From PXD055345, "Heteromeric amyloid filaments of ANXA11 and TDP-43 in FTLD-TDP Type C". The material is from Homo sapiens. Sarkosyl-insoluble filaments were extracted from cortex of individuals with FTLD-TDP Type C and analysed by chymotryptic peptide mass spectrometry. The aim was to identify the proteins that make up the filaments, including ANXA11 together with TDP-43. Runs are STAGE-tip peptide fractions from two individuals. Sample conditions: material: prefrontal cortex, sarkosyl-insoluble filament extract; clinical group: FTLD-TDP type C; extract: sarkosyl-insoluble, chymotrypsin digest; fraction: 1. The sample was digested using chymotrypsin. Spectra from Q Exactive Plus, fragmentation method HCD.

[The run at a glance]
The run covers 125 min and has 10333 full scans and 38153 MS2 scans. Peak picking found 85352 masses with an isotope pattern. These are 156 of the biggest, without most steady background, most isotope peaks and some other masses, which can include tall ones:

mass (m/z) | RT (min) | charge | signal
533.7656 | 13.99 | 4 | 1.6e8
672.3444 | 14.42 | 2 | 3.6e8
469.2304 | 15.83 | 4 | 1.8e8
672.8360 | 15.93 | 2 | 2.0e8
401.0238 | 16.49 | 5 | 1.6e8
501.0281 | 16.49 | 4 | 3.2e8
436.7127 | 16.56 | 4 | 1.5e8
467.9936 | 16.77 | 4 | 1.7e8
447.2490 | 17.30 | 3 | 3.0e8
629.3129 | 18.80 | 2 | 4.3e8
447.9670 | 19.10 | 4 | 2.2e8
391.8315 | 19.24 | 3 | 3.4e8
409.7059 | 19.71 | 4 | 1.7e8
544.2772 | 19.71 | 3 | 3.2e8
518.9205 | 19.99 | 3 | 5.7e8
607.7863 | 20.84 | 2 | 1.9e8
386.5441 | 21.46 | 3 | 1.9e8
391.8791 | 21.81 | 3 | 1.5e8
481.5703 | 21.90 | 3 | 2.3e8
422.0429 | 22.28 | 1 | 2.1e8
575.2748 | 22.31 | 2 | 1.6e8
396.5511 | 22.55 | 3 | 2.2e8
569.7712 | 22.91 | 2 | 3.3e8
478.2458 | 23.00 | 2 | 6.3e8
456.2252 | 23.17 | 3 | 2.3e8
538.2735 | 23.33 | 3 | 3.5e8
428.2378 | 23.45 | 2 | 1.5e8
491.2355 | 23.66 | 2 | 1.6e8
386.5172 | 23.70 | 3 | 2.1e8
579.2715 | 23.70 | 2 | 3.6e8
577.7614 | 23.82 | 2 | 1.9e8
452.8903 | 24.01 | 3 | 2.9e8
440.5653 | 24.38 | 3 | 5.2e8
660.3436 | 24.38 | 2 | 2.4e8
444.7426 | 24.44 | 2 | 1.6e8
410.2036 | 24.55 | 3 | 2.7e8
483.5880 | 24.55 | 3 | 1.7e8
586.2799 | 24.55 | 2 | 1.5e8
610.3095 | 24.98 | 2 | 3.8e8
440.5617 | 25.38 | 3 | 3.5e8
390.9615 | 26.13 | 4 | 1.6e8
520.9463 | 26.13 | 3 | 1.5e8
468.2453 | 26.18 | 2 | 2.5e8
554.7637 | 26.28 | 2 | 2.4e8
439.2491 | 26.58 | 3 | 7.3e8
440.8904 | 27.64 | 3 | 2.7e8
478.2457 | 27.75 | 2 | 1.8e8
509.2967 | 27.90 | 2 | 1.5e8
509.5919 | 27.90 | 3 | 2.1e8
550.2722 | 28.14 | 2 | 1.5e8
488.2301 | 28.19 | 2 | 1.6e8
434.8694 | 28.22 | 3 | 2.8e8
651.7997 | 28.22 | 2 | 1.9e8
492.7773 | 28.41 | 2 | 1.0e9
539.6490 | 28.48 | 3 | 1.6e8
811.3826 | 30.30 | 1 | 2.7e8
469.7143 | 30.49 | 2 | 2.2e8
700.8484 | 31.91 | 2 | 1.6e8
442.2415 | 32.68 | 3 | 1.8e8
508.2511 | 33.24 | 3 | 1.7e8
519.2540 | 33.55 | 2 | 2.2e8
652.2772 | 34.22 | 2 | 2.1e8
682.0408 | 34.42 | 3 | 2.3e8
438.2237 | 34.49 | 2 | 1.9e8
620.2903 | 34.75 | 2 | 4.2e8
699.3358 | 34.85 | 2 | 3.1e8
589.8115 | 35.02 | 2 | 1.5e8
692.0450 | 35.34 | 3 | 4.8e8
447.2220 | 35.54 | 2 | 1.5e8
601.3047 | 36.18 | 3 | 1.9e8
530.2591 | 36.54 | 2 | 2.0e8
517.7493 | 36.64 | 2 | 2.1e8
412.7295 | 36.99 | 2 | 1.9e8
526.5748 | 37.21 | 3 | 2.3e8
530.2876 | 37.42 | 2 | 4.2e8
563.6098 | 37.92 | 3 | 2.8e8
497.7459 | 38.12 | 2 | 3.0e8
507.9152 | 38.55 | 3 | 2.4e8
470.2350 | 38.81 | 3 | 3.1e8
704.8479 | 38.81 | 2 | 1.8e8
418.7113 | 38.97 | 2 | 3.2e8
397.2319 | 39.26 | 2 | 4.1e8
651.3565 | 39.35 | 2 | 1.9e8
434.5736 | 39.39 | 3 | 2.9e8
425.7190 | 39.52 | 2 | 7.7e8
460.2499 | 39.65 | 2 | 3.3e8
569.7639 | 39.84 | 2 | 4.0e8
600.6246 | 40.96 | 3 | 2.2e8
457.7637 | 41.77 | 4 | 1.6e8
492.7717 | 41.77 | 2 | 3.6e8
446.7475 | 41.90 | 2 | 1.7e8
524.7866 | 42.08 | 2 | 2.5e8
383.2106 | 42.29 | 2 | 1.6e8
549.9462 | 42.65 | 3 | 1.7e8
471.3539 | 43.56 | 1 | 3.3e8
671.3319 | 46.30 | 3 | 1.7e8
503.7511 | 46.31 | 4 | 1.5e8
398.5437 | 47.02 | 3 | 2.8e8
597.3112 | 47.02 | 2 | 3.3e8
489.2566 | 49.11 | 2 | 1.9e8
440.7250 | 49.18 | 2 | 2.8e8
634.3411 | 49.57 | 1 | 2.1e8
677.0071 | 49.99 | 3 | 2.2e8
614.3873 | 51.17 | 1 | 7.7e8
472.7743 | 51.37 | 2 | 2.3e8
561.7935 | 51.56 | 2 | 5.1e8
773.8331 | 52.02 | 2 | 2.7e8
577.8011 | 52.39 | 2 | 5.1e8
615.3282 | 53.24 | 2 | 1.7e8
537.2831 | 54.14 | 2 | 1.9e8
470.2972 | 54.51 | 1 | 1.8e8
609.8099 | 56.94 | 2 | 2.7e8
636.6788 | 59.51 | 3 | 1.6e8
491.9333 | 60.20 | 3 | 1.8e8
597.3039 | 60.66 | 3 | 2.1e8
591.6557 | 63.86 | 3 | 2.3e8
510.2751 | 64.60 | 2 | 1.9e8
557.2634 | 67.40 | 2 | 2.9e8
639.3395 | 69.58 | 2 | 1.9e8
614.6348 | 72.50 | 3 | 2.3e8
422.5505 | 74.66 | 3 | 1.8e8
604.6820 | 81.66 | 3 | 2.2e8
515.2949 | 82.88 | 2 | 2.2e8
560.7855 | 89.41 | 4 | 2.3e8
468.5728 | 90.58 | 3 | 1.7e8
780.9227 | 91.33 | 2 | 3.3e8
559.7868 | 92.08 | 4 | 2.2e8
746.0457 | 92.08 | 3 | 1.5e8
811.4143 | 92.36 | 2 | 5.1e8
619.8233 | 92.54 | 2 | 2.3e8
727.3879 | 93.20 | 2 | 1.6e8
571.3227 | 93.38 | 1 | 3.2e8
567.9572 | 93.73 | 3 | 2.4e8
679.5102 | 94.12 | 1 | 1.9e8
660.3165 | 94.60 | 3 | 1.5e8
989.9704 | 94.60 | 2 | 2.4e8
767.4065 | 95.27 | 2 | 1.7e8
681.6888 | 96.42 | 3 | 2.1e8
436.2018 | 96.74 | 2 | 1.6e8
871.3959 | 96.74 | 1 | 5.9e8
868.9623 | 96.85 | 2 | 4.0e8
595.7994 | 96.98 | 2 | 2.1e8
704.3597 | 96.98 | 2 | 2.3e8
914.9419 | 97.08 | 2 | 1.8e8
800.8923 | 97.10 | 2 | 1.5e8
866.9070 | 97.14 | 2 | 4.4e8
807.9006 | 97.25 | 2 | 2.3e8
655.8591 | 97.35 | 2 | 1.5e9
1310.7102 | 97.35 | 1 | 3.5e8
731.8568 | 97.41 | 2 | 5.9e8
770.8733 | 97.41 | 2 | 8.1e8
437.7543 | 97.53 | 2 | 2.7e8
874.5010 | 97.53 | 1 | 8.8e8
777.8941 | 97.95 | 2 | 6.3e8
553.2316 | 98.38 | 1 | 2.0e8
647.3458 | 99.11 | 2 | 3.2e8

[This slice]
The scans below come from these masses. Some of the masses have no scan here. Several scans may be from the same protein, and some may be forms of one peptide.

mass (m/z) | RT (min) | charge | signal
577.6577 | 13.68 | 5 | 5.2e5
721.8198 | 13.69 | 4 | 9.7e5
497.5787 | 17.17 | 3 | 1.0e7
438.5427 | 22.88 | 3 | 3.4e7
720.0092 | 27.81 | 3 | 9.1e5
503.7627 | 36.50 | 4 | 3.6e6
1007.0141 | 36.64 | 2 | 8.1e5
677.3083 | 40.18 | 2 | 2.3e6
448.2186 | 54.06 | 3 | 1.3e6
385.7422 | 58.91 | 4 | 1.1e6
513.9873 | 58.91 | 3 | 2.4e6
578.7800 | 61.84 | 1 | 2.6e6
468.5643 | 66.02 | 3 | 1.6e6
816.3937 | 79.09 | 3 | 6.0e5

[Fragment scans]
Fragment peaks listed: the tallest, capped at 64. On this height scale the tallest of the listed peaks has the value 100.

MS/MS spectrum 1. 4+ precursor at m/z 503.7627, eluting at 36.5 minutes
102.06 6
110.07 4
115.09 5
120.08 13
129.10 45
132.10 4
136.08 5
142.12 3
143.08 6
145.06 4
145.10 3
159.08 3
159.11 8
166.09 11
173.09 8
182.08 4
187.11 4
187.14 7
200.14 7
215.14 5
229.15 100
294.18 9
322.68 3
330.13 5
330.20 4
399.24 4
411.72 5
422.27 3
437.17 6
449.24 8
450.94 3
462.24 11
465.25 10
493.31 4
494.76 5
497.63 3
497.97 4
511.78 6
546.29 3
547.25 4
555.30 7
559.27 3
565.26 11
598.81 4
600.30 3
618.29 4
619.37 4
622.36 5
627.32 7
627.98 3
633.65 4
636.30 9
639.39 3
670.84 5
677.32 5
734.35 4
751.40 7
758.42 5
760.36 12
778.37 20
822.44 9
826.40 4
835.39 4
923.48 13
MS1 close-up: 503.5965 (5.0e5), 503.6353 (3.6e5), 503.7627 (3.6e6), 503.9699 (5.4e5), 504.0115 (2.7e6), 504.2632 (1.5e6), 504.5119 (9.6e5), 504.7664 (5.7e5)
Best hit: ITKEEASGSSVTAEEAKKF (probable)
Peak assignments:
* 166.09 = y1
* 294.18 = y2
* 422.27 = y3
* 493.31 = y4
* 622.36 = y5
* 751.40 = y6
* 822.44 = y7
* 411.72 = y7(2+)
* 923.48 = y8
* 462.24 = y8(2+)
* 511.78 = y9(2+)
* 555.30 = y10(2+)
* 598.81 = y11(2+)
* 627.32 = y12(2+)
* 670.84 = y13(2+)
* 633.65 = y18(3+)
* 215.14 = b2
* 760.36 = b15(2+)
* 546.29 = y10-H2O(2+)
* 826.40 = y16-H2O(2+)
* 187.14 = a2
* 330.13 = internal EEA
* 102.06 = imm. E
* 120.08 = imm. F

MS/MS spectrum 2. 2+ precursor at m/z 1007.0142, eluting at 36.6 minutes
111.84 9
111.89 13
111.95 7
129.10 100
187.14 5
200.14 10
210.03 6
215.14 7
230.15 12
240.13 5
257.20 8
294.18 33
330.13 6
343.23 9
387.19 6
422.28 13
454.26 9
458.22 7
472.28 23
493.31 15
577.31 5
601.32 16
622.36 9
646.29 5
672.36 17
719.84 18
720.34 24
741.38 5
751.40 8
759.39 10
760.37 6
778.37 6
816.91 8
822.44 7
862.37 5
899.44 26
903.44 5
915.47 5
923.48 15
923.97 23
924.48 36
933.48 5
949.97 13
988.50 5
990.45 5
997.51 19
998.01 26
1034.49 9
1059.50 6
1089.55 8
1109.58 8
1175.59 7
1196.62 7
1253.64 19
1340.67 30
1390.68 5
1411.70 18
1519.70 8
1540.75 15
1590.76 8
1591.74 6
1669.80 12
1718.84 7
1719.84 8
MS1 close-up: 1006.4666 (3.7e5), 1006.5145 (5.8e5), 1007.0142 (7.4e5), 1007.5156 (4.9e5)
Best hit: ITKEEASGSSVTAEEAKKF picked at isotope +1 (confident)
Peak assignments:
* 294.18 = y2
* 422.28 = y3
* 493.31 = y4
* 622.36 = y5
* 751.40 = y6
* 822.44 = y7
* 923.48 = y8
* 1109.58 = y10
* 1196.62 = y11
* 1253.64 = y12
* 1340.67 = y13
* 1411.70 = y14
* 1540.75 = y15
* 1669.80 = y16
* 899.44 = y17(2+)
* 949.97 = y18(2+)
* 215.14 = b2
* 343.23 = b3
* 472.28 = b4
* 601.32 = b5
* 672.36 = b6
* 759.39 = b7
* 903.44 = b9
* 1089.55 = b11
* 1390.68 = b14
* 1519.70 = b15
* 1590.76 = b16
* 1718.84 = b17
* 923.97 = b18(2+)
* 454.26 = b4-H2O
* 741.38 = b7-H2O
* 187.14 = a2
* 997.51 = p-H2O(2+)
* 998.01 = p-NH3(2+)
* 200.14 = internal AK
* 230.15 = internal TK
* 257.20 = internal KK
* 330.13 = internal EEA
* 387.19 = internal KEE
* 458.22 = internal KEEA
* 924.48 = b18(2+) iso1
* 1719.84 = b17 iso1

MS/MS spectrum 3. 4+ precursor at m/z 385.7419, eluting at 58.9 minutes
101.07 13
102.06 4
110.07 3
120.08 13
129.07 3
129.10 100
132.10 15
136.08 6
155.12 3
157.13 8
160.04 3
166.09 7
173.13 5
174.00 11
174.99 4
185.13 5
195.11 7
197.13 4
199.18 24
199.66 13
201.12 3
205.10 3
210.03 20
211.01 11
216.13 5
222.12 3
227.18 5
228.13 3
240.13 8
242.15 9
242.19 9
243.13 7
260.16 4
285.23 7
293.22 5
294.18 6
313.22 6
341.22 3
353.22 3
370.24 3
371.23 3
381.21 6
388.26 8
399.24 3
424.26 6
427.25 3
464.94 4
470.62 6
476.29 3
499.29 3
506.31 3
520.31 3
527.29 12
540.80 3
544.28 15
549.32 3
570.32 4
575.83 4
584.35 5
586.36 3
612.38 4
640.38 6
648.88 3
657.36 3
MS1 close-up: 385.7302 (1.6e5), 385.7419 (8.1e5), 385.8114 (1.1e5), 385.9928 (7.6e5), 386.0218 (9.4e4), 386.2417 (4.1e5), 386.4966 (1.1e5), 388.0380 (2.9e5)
Best hit: LKALQEKVEIKQL (probable)
Peak assignments:
* 132.10 = y1
* 260.16 = y2
* 388.26 = y3
* 476.29 = y12(3+)
* 242.19 = b2
* 313.22 = b3
* 520.31 = b9(2+)
* 242.15 = y2-H2O
* 243.13 = y2-NH3
* 371.23 = y3-NH3
* 549.32 = y9-NH3(2+)
* 285.23 = a3
* 101.07 = imm. Q
* 102.06 = imm. E

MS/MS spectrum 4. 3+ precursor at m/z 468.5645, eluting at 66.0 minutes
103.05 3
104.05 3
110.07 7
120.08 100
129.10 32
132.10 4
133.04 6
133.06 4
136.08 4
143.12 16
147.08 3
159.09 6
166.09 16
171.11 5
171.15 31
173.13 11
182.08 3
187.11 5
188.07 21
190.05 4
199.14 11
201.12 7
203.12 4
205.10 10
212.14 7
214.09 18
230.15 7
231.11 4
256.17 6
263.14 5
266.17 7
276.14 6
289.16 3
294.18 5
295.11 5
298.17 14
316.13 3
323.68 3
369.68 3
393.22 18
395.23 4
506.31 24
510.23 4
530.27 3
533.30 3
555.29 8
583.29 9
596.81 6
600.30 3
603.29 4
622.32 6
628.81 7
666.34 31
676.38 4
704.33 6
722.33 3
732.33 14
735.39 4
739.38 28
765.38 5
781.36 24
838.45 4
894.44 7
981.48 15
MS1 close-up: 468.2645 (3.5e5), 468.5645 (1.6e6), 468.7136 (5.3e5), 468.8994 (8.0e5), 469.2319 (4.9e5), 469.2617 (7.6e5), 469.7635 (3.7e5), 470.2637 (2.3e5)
Best hit: FM[+15.9949]KSIDC[+57.0215]IRAF (confident)
Peak assignments:
* 166.09 = y1
* 393.22 = y3
* 506.31 = y4
* 666.34 = y5
* 781.36 = y6
* 894.44 = y7
* 981.48 = y8
* 555.29 = y9(2+)
* 628.81 = y10(2+)
* 295.11 = b2
* 510.23 = b4
* 369.68 = b6(2+)
* 596.81 = y10-CH4SO(2+)
* 231.11 = b2-CH4SO
* 173.13 = internal SI-CO
* 201.12 = internal SI
* 276.14 = internal M[+15.9949]K
* 104.05 = imm. M
* 120.08 = imm. F
* 133.04 = imm. C(cam)
Probably mixed in: VVGVGMTKF/2 at m/z 469.26, with b2 199.14, b3 256.17, y2 294.18, y3 395.23, y5 583.29, y7 739.38, y8 838.45

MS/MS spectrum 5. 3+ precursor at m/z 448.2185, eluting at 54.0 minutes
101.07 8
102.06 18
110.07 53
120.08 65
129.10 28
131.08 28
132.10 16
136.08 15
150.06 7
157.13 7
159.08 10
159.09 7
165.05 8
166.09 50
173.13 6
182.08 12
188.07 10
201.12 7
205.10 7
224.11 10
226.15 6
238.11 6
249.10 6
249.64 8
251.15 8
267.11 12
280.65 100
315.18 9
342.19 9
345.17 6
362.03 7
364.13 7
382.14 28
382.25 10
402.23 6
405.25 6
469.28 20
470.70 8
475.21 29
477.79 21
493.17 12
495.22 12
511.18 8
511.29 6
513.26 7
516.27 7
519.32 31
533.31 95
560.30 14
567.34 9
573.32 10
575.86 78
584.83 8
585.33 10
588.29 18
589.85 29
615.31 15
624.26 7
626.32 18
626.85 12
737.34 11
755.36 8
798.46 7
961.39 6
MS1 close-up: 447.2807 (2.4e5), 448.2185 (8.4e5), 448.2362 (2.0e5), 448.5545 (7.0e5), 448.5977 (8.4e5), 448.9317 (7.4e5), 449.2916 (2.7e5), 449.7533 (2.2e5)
Best hit: SARC[+57.0215]LEDEHLL (confident)
Peak assignments:
* 132.10 = y1
* 382.25 = y3
* 511.29 = y4
* 755.36 = y6
* 159.08 = b2
* 315.18 = b3
* 475.21 = b4
* 238.11 = b4(2+)
* 588.29 = b5
* 737.34 = y6-H2O
* 131.08 = a2
* 560.30 = a5
* 364.13 = internal DEH-H2O
* 382.14 = internal DEH
* 495.22 = internal DEHL
* 511.18 = internal EDEH
* 102.06 = imm. E
* 110.07 = imm. H

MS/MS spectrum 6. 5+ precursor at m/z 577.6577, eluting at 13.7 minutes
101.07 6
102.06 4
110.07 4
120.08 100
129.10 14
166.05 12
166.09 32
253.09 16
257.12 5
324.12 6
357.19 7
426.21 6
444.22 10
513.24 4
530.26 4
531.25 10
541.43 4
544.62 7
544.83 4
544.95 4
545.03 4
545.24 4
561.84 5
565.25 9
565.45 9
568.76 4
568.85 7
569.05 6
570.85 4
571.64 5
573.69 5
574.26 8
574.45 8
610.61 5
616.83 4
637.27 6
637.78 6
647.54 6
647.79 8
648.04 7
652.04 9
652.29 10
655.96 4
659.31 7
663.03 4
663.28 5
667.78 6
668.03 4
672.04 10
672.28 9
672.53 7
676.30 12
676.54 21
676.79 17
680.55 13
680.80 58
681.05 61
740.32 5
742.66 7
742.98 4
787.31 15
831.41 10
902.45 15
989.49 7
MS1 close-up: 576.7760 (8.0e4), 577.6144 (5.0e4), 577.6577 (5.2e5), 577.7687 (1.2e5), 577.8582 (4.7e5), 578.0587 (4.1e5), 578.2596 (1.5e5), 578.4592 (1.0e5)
Best hit: RAESSQTC[+57.0215]HSEQGDKKMEEKNSGNF (probable)
Peak assignments:
* 166.09 = y1
* 742.66 = y19(3+)
* 357.19 = b3
* 444.22 = b4
* 531.25 = b5
* 659.31 = b6
* 637.27 = b11(2+)
* 787.31 = b14(2+)
* 610.61 = b16(3+)
* 740.32 = b19(3+)
* 426.21 = b4-H2O
* 513.24 = b5-H2O
* 257.12 = b5-H2O(2+)
* 101.07 = imm. Q
* 102.06 = imm. E
* 110.07 = imm. H
* 120.08 = imm. F

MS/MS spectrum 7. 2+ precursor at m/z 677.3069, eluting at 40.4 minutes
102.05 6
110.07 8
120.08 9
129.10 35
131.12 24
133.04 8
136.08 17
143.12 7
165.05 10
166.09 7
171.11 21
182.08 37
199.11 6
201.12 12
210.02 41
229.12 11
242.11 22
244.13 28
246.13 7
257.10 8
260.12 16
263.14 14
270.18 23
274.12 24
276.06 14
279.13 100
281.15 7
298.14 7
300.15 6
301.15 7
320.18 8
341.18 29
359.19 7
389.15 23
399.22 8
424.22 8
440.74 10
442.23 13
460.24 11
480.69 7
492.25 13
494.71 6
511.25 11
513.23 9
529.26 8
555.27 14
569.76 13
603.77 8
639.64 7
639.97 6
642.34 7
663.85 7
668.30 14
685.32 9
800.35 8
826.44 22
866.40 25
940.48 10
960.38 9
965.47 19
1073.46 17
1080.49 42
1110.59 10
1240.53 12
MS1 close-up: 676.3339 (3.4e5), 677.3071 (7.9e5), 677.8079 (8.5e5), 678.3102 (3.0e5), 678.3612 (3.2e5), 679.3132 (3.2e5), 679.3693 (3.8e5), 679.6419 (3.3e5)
Best hit: IC[+57.0215]DVGNREEVY (confident)
Peak assignments:
* 182.08 = y1
* 281.15 = y2
* 866.40 = y7
* 965.47 = y8
* 1080.49 = y9
* 1240.53 = y10
* 274.12 = b2
* 389.15 = b3
* 1073.46 = b9
* 263.14 = y2-H2O
* 246.13 = a2
* 668.30 = p-H2O(2+)
* 102.05 = imm. E
* 133.04 = imm. C(cam)
* 136.08 = imm. Y

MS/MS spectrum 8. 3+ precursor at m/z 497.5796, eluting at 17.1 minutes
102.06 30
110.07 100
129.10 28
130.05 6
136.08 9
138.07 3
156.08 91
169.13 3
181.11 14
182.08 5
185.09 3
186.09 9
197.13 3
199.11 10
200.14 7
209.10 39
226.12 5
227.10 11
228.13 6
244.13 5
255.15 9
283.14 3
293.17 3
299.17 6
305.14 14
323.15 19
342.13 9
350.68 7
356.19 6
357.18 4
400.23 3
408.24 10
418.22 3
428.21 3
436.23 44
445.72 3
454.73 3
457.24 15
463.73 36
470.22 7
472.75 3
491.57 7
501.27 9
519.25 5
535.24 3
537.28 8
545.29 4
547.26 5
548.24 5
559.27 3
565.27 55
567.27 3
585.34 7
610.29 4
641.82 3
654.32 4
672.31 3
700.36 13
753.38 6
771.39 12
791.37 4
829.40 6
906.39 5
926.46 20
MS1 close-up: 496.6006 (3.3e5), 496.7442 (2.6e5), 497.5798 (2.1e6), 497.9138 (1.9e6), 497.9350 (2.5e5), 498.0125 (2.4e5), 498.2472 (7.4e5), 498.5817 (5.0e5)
Best hit: HANLEPEDKTTVH (confident)
Peak assignments:
* 156.08 = y1
* 255.15 = y2
* 356.19 = y3
* 457.24 = y4
* 585.34 = y5
* 293.17 = y5(2+)
* 700.36 = y6
* 350.68 = y6(2+)
* 829.40 = y7
* 926.46 = y8
* 463.73 = y8(2+)
* 641.82 = y11(2+)
* 209.10 = b2
* 323.15 = b3
* 436.23 = b4
* 565.27 = b5
* 283.14 = b5(2+)
* 791.37 = b7
* 906.39 = b8
* 138.07 = y1-H2O
* 454.73 = y8-H2O(2+)
* 519.25 = y9-H2O(2+)
* 305.14 = b3-H2O
* 418.22 = b4-H2O
* 547.26 = b5-H2O
* 548.24 = b5-NH3
* 559.27 = b10-H2O(2+)
* 181.11 = a2
* 408.24 = a4
* 537.28 = a5
* 491.57 = p-H2O(3+)
* 186.09 = internal AN
* 199.11 = internal EP-CO
* 200.14 = internal NL-CO
* 227.10 = internal EP
* 228.13 = internal NL
* 244.13 = internal DK
* 299.17 = internal ANL
* 342.13 = internal PED
* 357.18 = internal NLE
* 470.22 = internal PEDK
* 102.06 = imm. E
* 110.07 = imm. H

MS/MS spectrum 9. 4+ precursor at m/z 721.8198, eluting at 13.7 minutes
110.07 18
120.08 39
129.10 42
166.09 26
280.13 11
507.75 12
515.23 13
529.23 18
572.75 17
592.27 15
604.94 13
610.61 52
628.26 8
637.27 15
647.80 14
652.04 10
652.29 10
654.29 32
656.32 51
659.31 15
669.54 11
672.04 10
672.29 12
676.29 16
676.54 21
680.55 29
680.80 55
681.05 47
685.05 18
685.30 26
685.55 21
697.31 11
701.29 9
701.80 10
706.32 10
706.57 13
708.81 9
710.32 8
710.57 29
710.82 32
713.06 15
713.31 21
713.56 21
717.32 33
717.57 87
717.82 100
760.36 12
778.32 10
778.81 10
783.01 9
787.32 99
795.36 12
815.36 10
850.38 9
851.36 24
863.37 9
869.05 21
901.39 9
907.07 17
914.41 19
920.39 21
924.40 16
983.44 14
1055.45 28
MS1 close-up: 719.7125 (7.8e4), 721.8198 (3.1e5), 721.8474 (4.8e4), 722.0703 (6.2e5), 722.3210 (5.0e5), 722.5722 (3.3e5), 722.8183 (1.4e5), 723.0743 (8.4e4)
Same neutral mass as scan 6, in a different charge state and at about the same time. The peaks in common include that scan's b6, b11(2+), b14(2+), b16(3+) and y1.
Best hit: RAESSQTC[+57.0215]HSEQGDKKMEEKNSGNF (confident)
Peak assignments:
* 166.09 = y1
* 280.13 = y2
* 795.36 = y7
* 924.40 = y8
* 1055.45 = y9
* 592.27 = y10(2+)
* 656.32 = y11(2+)
* 914.41 = y16(2+)
* 659.31 = b6
* 760.36 = b7
* 920.39 = b8
* 529.23 = b9(2+)
* 572.75 = b10(2+)
* 637.27 = b11(2+)
* 701.29 = b12(2+)
* 787.32 = b14(2+)
* 851.36 = b15(2+)
* 610.61 = b16(3+)
* 654.29 = b17(3+)
* 697.31 = b18(3+)
* 783.01 = b20(3+)
* 869.05 = b23(3+)
* 907.07 = b24(3+)
* 647.80 = y11-NH3(2+)
* 628.26 = b11-H2O(2+)
* 778.32 = b14-H2O(2+)
* 717.32 = p-H2O(4+)
* 717.57 = p-NH3(4+)
* 110.07 = imm. H
* 120.08 = imm. F
* 717.82 = p-NH3(4+) iso1
* 778.81 = b14-H2O(2+) iso1

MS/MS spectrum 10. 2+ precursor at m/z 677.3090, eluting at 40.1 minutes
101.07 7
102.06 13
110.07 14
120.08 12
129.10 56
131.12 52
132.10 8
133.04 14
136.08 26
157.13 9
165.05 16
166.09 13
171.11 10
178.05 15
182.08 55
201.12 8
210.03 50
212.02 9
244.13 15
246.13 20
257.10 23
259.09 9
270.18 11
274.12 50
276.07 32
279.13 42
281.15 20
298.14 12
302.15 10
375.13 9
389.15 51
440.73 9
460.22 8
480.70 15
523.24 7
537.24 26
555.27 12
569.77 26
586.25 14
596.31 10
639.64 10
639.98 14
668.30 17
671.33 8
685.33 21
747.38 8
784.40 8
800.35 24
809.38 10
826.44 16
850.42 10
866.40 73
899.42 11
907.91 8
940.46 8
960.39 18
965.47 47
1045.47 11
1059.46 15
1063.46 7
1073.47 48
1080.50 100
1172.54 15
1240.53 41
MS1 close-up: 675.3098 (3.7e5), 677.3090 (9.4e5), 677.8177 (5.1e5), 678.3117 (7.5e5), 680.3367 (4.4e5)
Same precursor as scan 7 and at about the same time. The peaks in common include scan 7's b3, b9, y1, y2, y7, y8, y9 and y10.
Best hit: IC[+57.0215]DVGNREEVY (confident)
Peak assignments:
* 182.08 = y1
* 281.15 = y2
* 809.38 = y6
* 866.40 = y7
* 965.47 = y8
* 1080.50 = y9
* 1240.53 = y10
* 274.12 = b2
* 389.15 = b3
* 1073.47 = b9
* 537.24 = b9(2+)
* 1172.54 = b10
* 1063.46 = y9-NH3
* 246.13 = a2
* 668.30 = p-H2O(2+)
* 259.09 = internal EE
* 276.07 = internal C[+57.0215]D
* 375.13 = internal C[+57.0215]DV
* 102.06 = imm. E
* 133.04 = imm. C(cam)
* 136.08 = imm. Y

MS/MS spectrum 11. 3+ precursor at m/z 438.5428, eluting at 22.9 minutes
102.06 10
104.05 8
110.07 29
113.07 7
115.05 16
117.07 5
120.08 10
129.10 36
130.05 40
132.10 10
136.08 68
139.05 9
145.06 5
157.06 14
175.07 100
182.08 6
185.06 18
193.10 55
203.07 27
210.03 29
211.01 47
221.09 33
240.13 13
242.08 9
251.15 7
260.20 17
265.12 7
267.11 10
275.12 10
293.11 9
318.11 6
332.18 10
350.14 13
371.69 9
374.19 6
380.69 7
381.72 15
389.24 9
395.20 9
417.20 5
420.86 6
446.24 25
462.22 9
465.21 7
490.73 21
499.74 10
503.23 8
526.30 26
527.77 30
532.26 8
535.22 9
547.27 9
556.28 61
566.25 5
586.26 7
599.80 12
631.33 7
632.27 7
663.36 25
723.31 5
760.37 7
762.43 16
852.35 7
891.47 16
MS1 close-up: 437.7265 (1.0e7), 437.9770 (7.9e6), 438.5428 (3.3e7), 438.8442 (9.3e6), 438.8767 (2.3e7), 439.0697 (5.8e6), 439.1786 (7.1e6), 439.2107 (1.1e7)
Best hit: no confident match

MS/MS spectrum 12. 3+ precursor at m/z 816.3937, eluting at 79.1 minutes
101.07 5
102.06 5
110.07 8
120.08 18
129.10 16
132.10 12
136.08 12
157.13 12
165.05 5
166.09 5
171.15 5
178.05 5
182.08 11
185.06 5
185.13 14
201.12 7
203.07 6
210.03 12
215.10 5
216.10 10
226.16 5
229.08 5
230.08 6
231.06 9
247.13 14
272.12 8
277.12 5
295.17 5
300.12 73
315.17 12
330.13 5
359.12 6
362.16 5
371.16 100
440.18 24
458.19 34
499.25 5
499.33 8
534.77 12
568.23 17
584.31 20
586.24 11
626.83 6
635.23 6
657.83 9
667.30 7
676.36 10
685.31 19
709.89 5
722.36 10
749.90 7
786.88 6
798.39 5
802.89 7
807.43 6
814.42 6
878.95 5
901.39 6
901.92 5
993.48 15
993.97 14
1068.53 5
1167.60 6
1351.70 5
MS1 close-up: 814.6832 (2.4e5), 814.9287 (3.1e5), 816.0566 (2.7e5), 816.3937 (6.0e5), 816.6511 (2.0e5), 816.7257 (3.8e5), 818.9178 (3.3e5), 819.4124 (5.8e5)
Best hit: LAPKDKPSGDTAAVFEEGGDVDDL picked at isotope +1 (probable)
Peak assignments:
* 132.10 = y1
* 247.13 = y2
* 362.16 = y3
* 185.13 = b2
* 626.83 = b13(2+)
* 1351.70 = b14
* 676.36 = b14(2+)
* 749.90 = b15(2+)
* 814.42 = b16(2+)
* 878.95 = b17(2+)
* 993.48 = b20(2+)
* 157.13 = a2
* 102.06 = imm. E
* 120.08 = imm. F

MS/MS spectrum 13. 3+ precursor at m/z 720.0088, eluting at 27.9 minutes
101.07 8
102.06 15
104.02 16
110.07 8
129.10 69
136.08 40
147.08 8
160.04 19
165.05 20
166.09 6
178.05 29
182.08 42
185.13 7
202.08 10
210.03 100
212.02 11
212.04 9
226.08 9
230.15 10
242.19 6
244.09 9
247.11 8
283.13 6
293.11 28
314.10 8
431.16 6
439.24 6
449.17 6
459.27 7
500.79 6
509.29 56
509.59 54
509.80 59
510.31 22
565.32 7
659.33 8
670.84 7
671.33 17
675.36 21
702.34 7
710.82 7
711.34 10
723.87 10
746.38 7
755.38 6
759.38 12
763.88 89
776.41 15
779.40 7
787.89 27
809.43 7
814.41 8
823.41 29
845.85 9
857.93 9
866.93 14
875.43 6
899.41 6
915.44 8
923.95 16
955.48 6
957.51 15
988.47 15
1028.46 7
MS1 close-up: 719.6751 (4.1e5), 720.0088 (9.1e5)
Best hit: TKKIKQC[+57.0215]LEDSDAGASNEY picked at isotope +1 (confident)
Peak assignments:
* 182.08 = y1
* 230.15 = b2
* 565.32 = b9(2+)
* 723.87 = b12(2+)
* 759.38 = b13(2+)
* 787.89 = b14(2+)
* 823.41 = b15(2+)
* 866.93 = b16(2+)
* 923.95 = b17(2+)
* 988.47 = b18(2+)
* 293.11 = y2-H2O
* 814.41 = b15-H2O(2+)
* 857.93 = b16-H2O(2+)
* 915.44 = b17-NH3(2+)
* 244.09 = internal DAG
* 101.07 = imm. Q
* 102.06 = imm. E
* 136.08 = imm. Y

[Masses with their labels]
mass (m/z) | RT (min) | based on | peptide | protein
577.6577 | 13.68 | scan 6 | RAESSQTC[+57.0215]HSEQGDKKMEEKNSGNF | RECQL
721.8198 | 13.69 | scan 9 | RAESSQTC[+57.0215]HSEQGDKKMEEKNSGNF | RECQL
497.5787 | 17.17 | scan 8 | HANLEPEDKTTVH | RECQL
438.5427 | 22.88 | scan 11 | unknown | -
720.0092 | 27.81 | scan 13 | TKKIKQC[+57.0215]LEDSDAGASNEY picked at isotope +1 | RECQL
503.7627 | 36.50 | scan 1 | ITKEEASGSSVTAEEAKKF | XRCC5
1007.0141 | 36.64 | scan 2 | ITKEEASGSSVTAEEAKKF picked at isotope +1 | XRCC5
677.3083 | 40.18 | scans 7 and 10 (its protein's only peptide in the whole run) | IC[+57.0215]DVGNREEVY | DHRS3 (rests on one peptide)
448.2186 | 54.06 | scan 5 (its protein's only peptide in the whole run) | SARC[+57.0215]LEDEHLL | MTMR6 (rests on one peptide)
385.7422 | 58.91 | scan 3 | LKALQEKVEIKQL | XRCC5
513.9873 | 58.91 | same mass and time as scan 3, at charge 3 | LKALQEKVEIKQL | XRCC5
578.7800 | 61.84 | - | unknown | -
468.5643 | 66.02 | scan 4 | FM[+15.9949]KSIDC[+57.0215]IRAF | XRCC5
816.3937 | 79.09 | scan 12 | LAPKDKPSGDTAAVFEEGGDVDDL picked at isotope +1 | XRCC5

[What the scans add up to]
- Scans 1, 2, 3, 4 and 12: 4 peptides of X-ray repair cross-complementing protein 5 (XRCC5, P13010). These scans cover residues 632-642, 659-671 and 686-728 of its 732 residues.
- Scans 6, 8, 9 and 13: 3 peptides of ATP-dependent DNA helicase Q1 (RECQL, P46063). These scans cover residues 43-61, 345-357 and 599-623 of its 649 residues.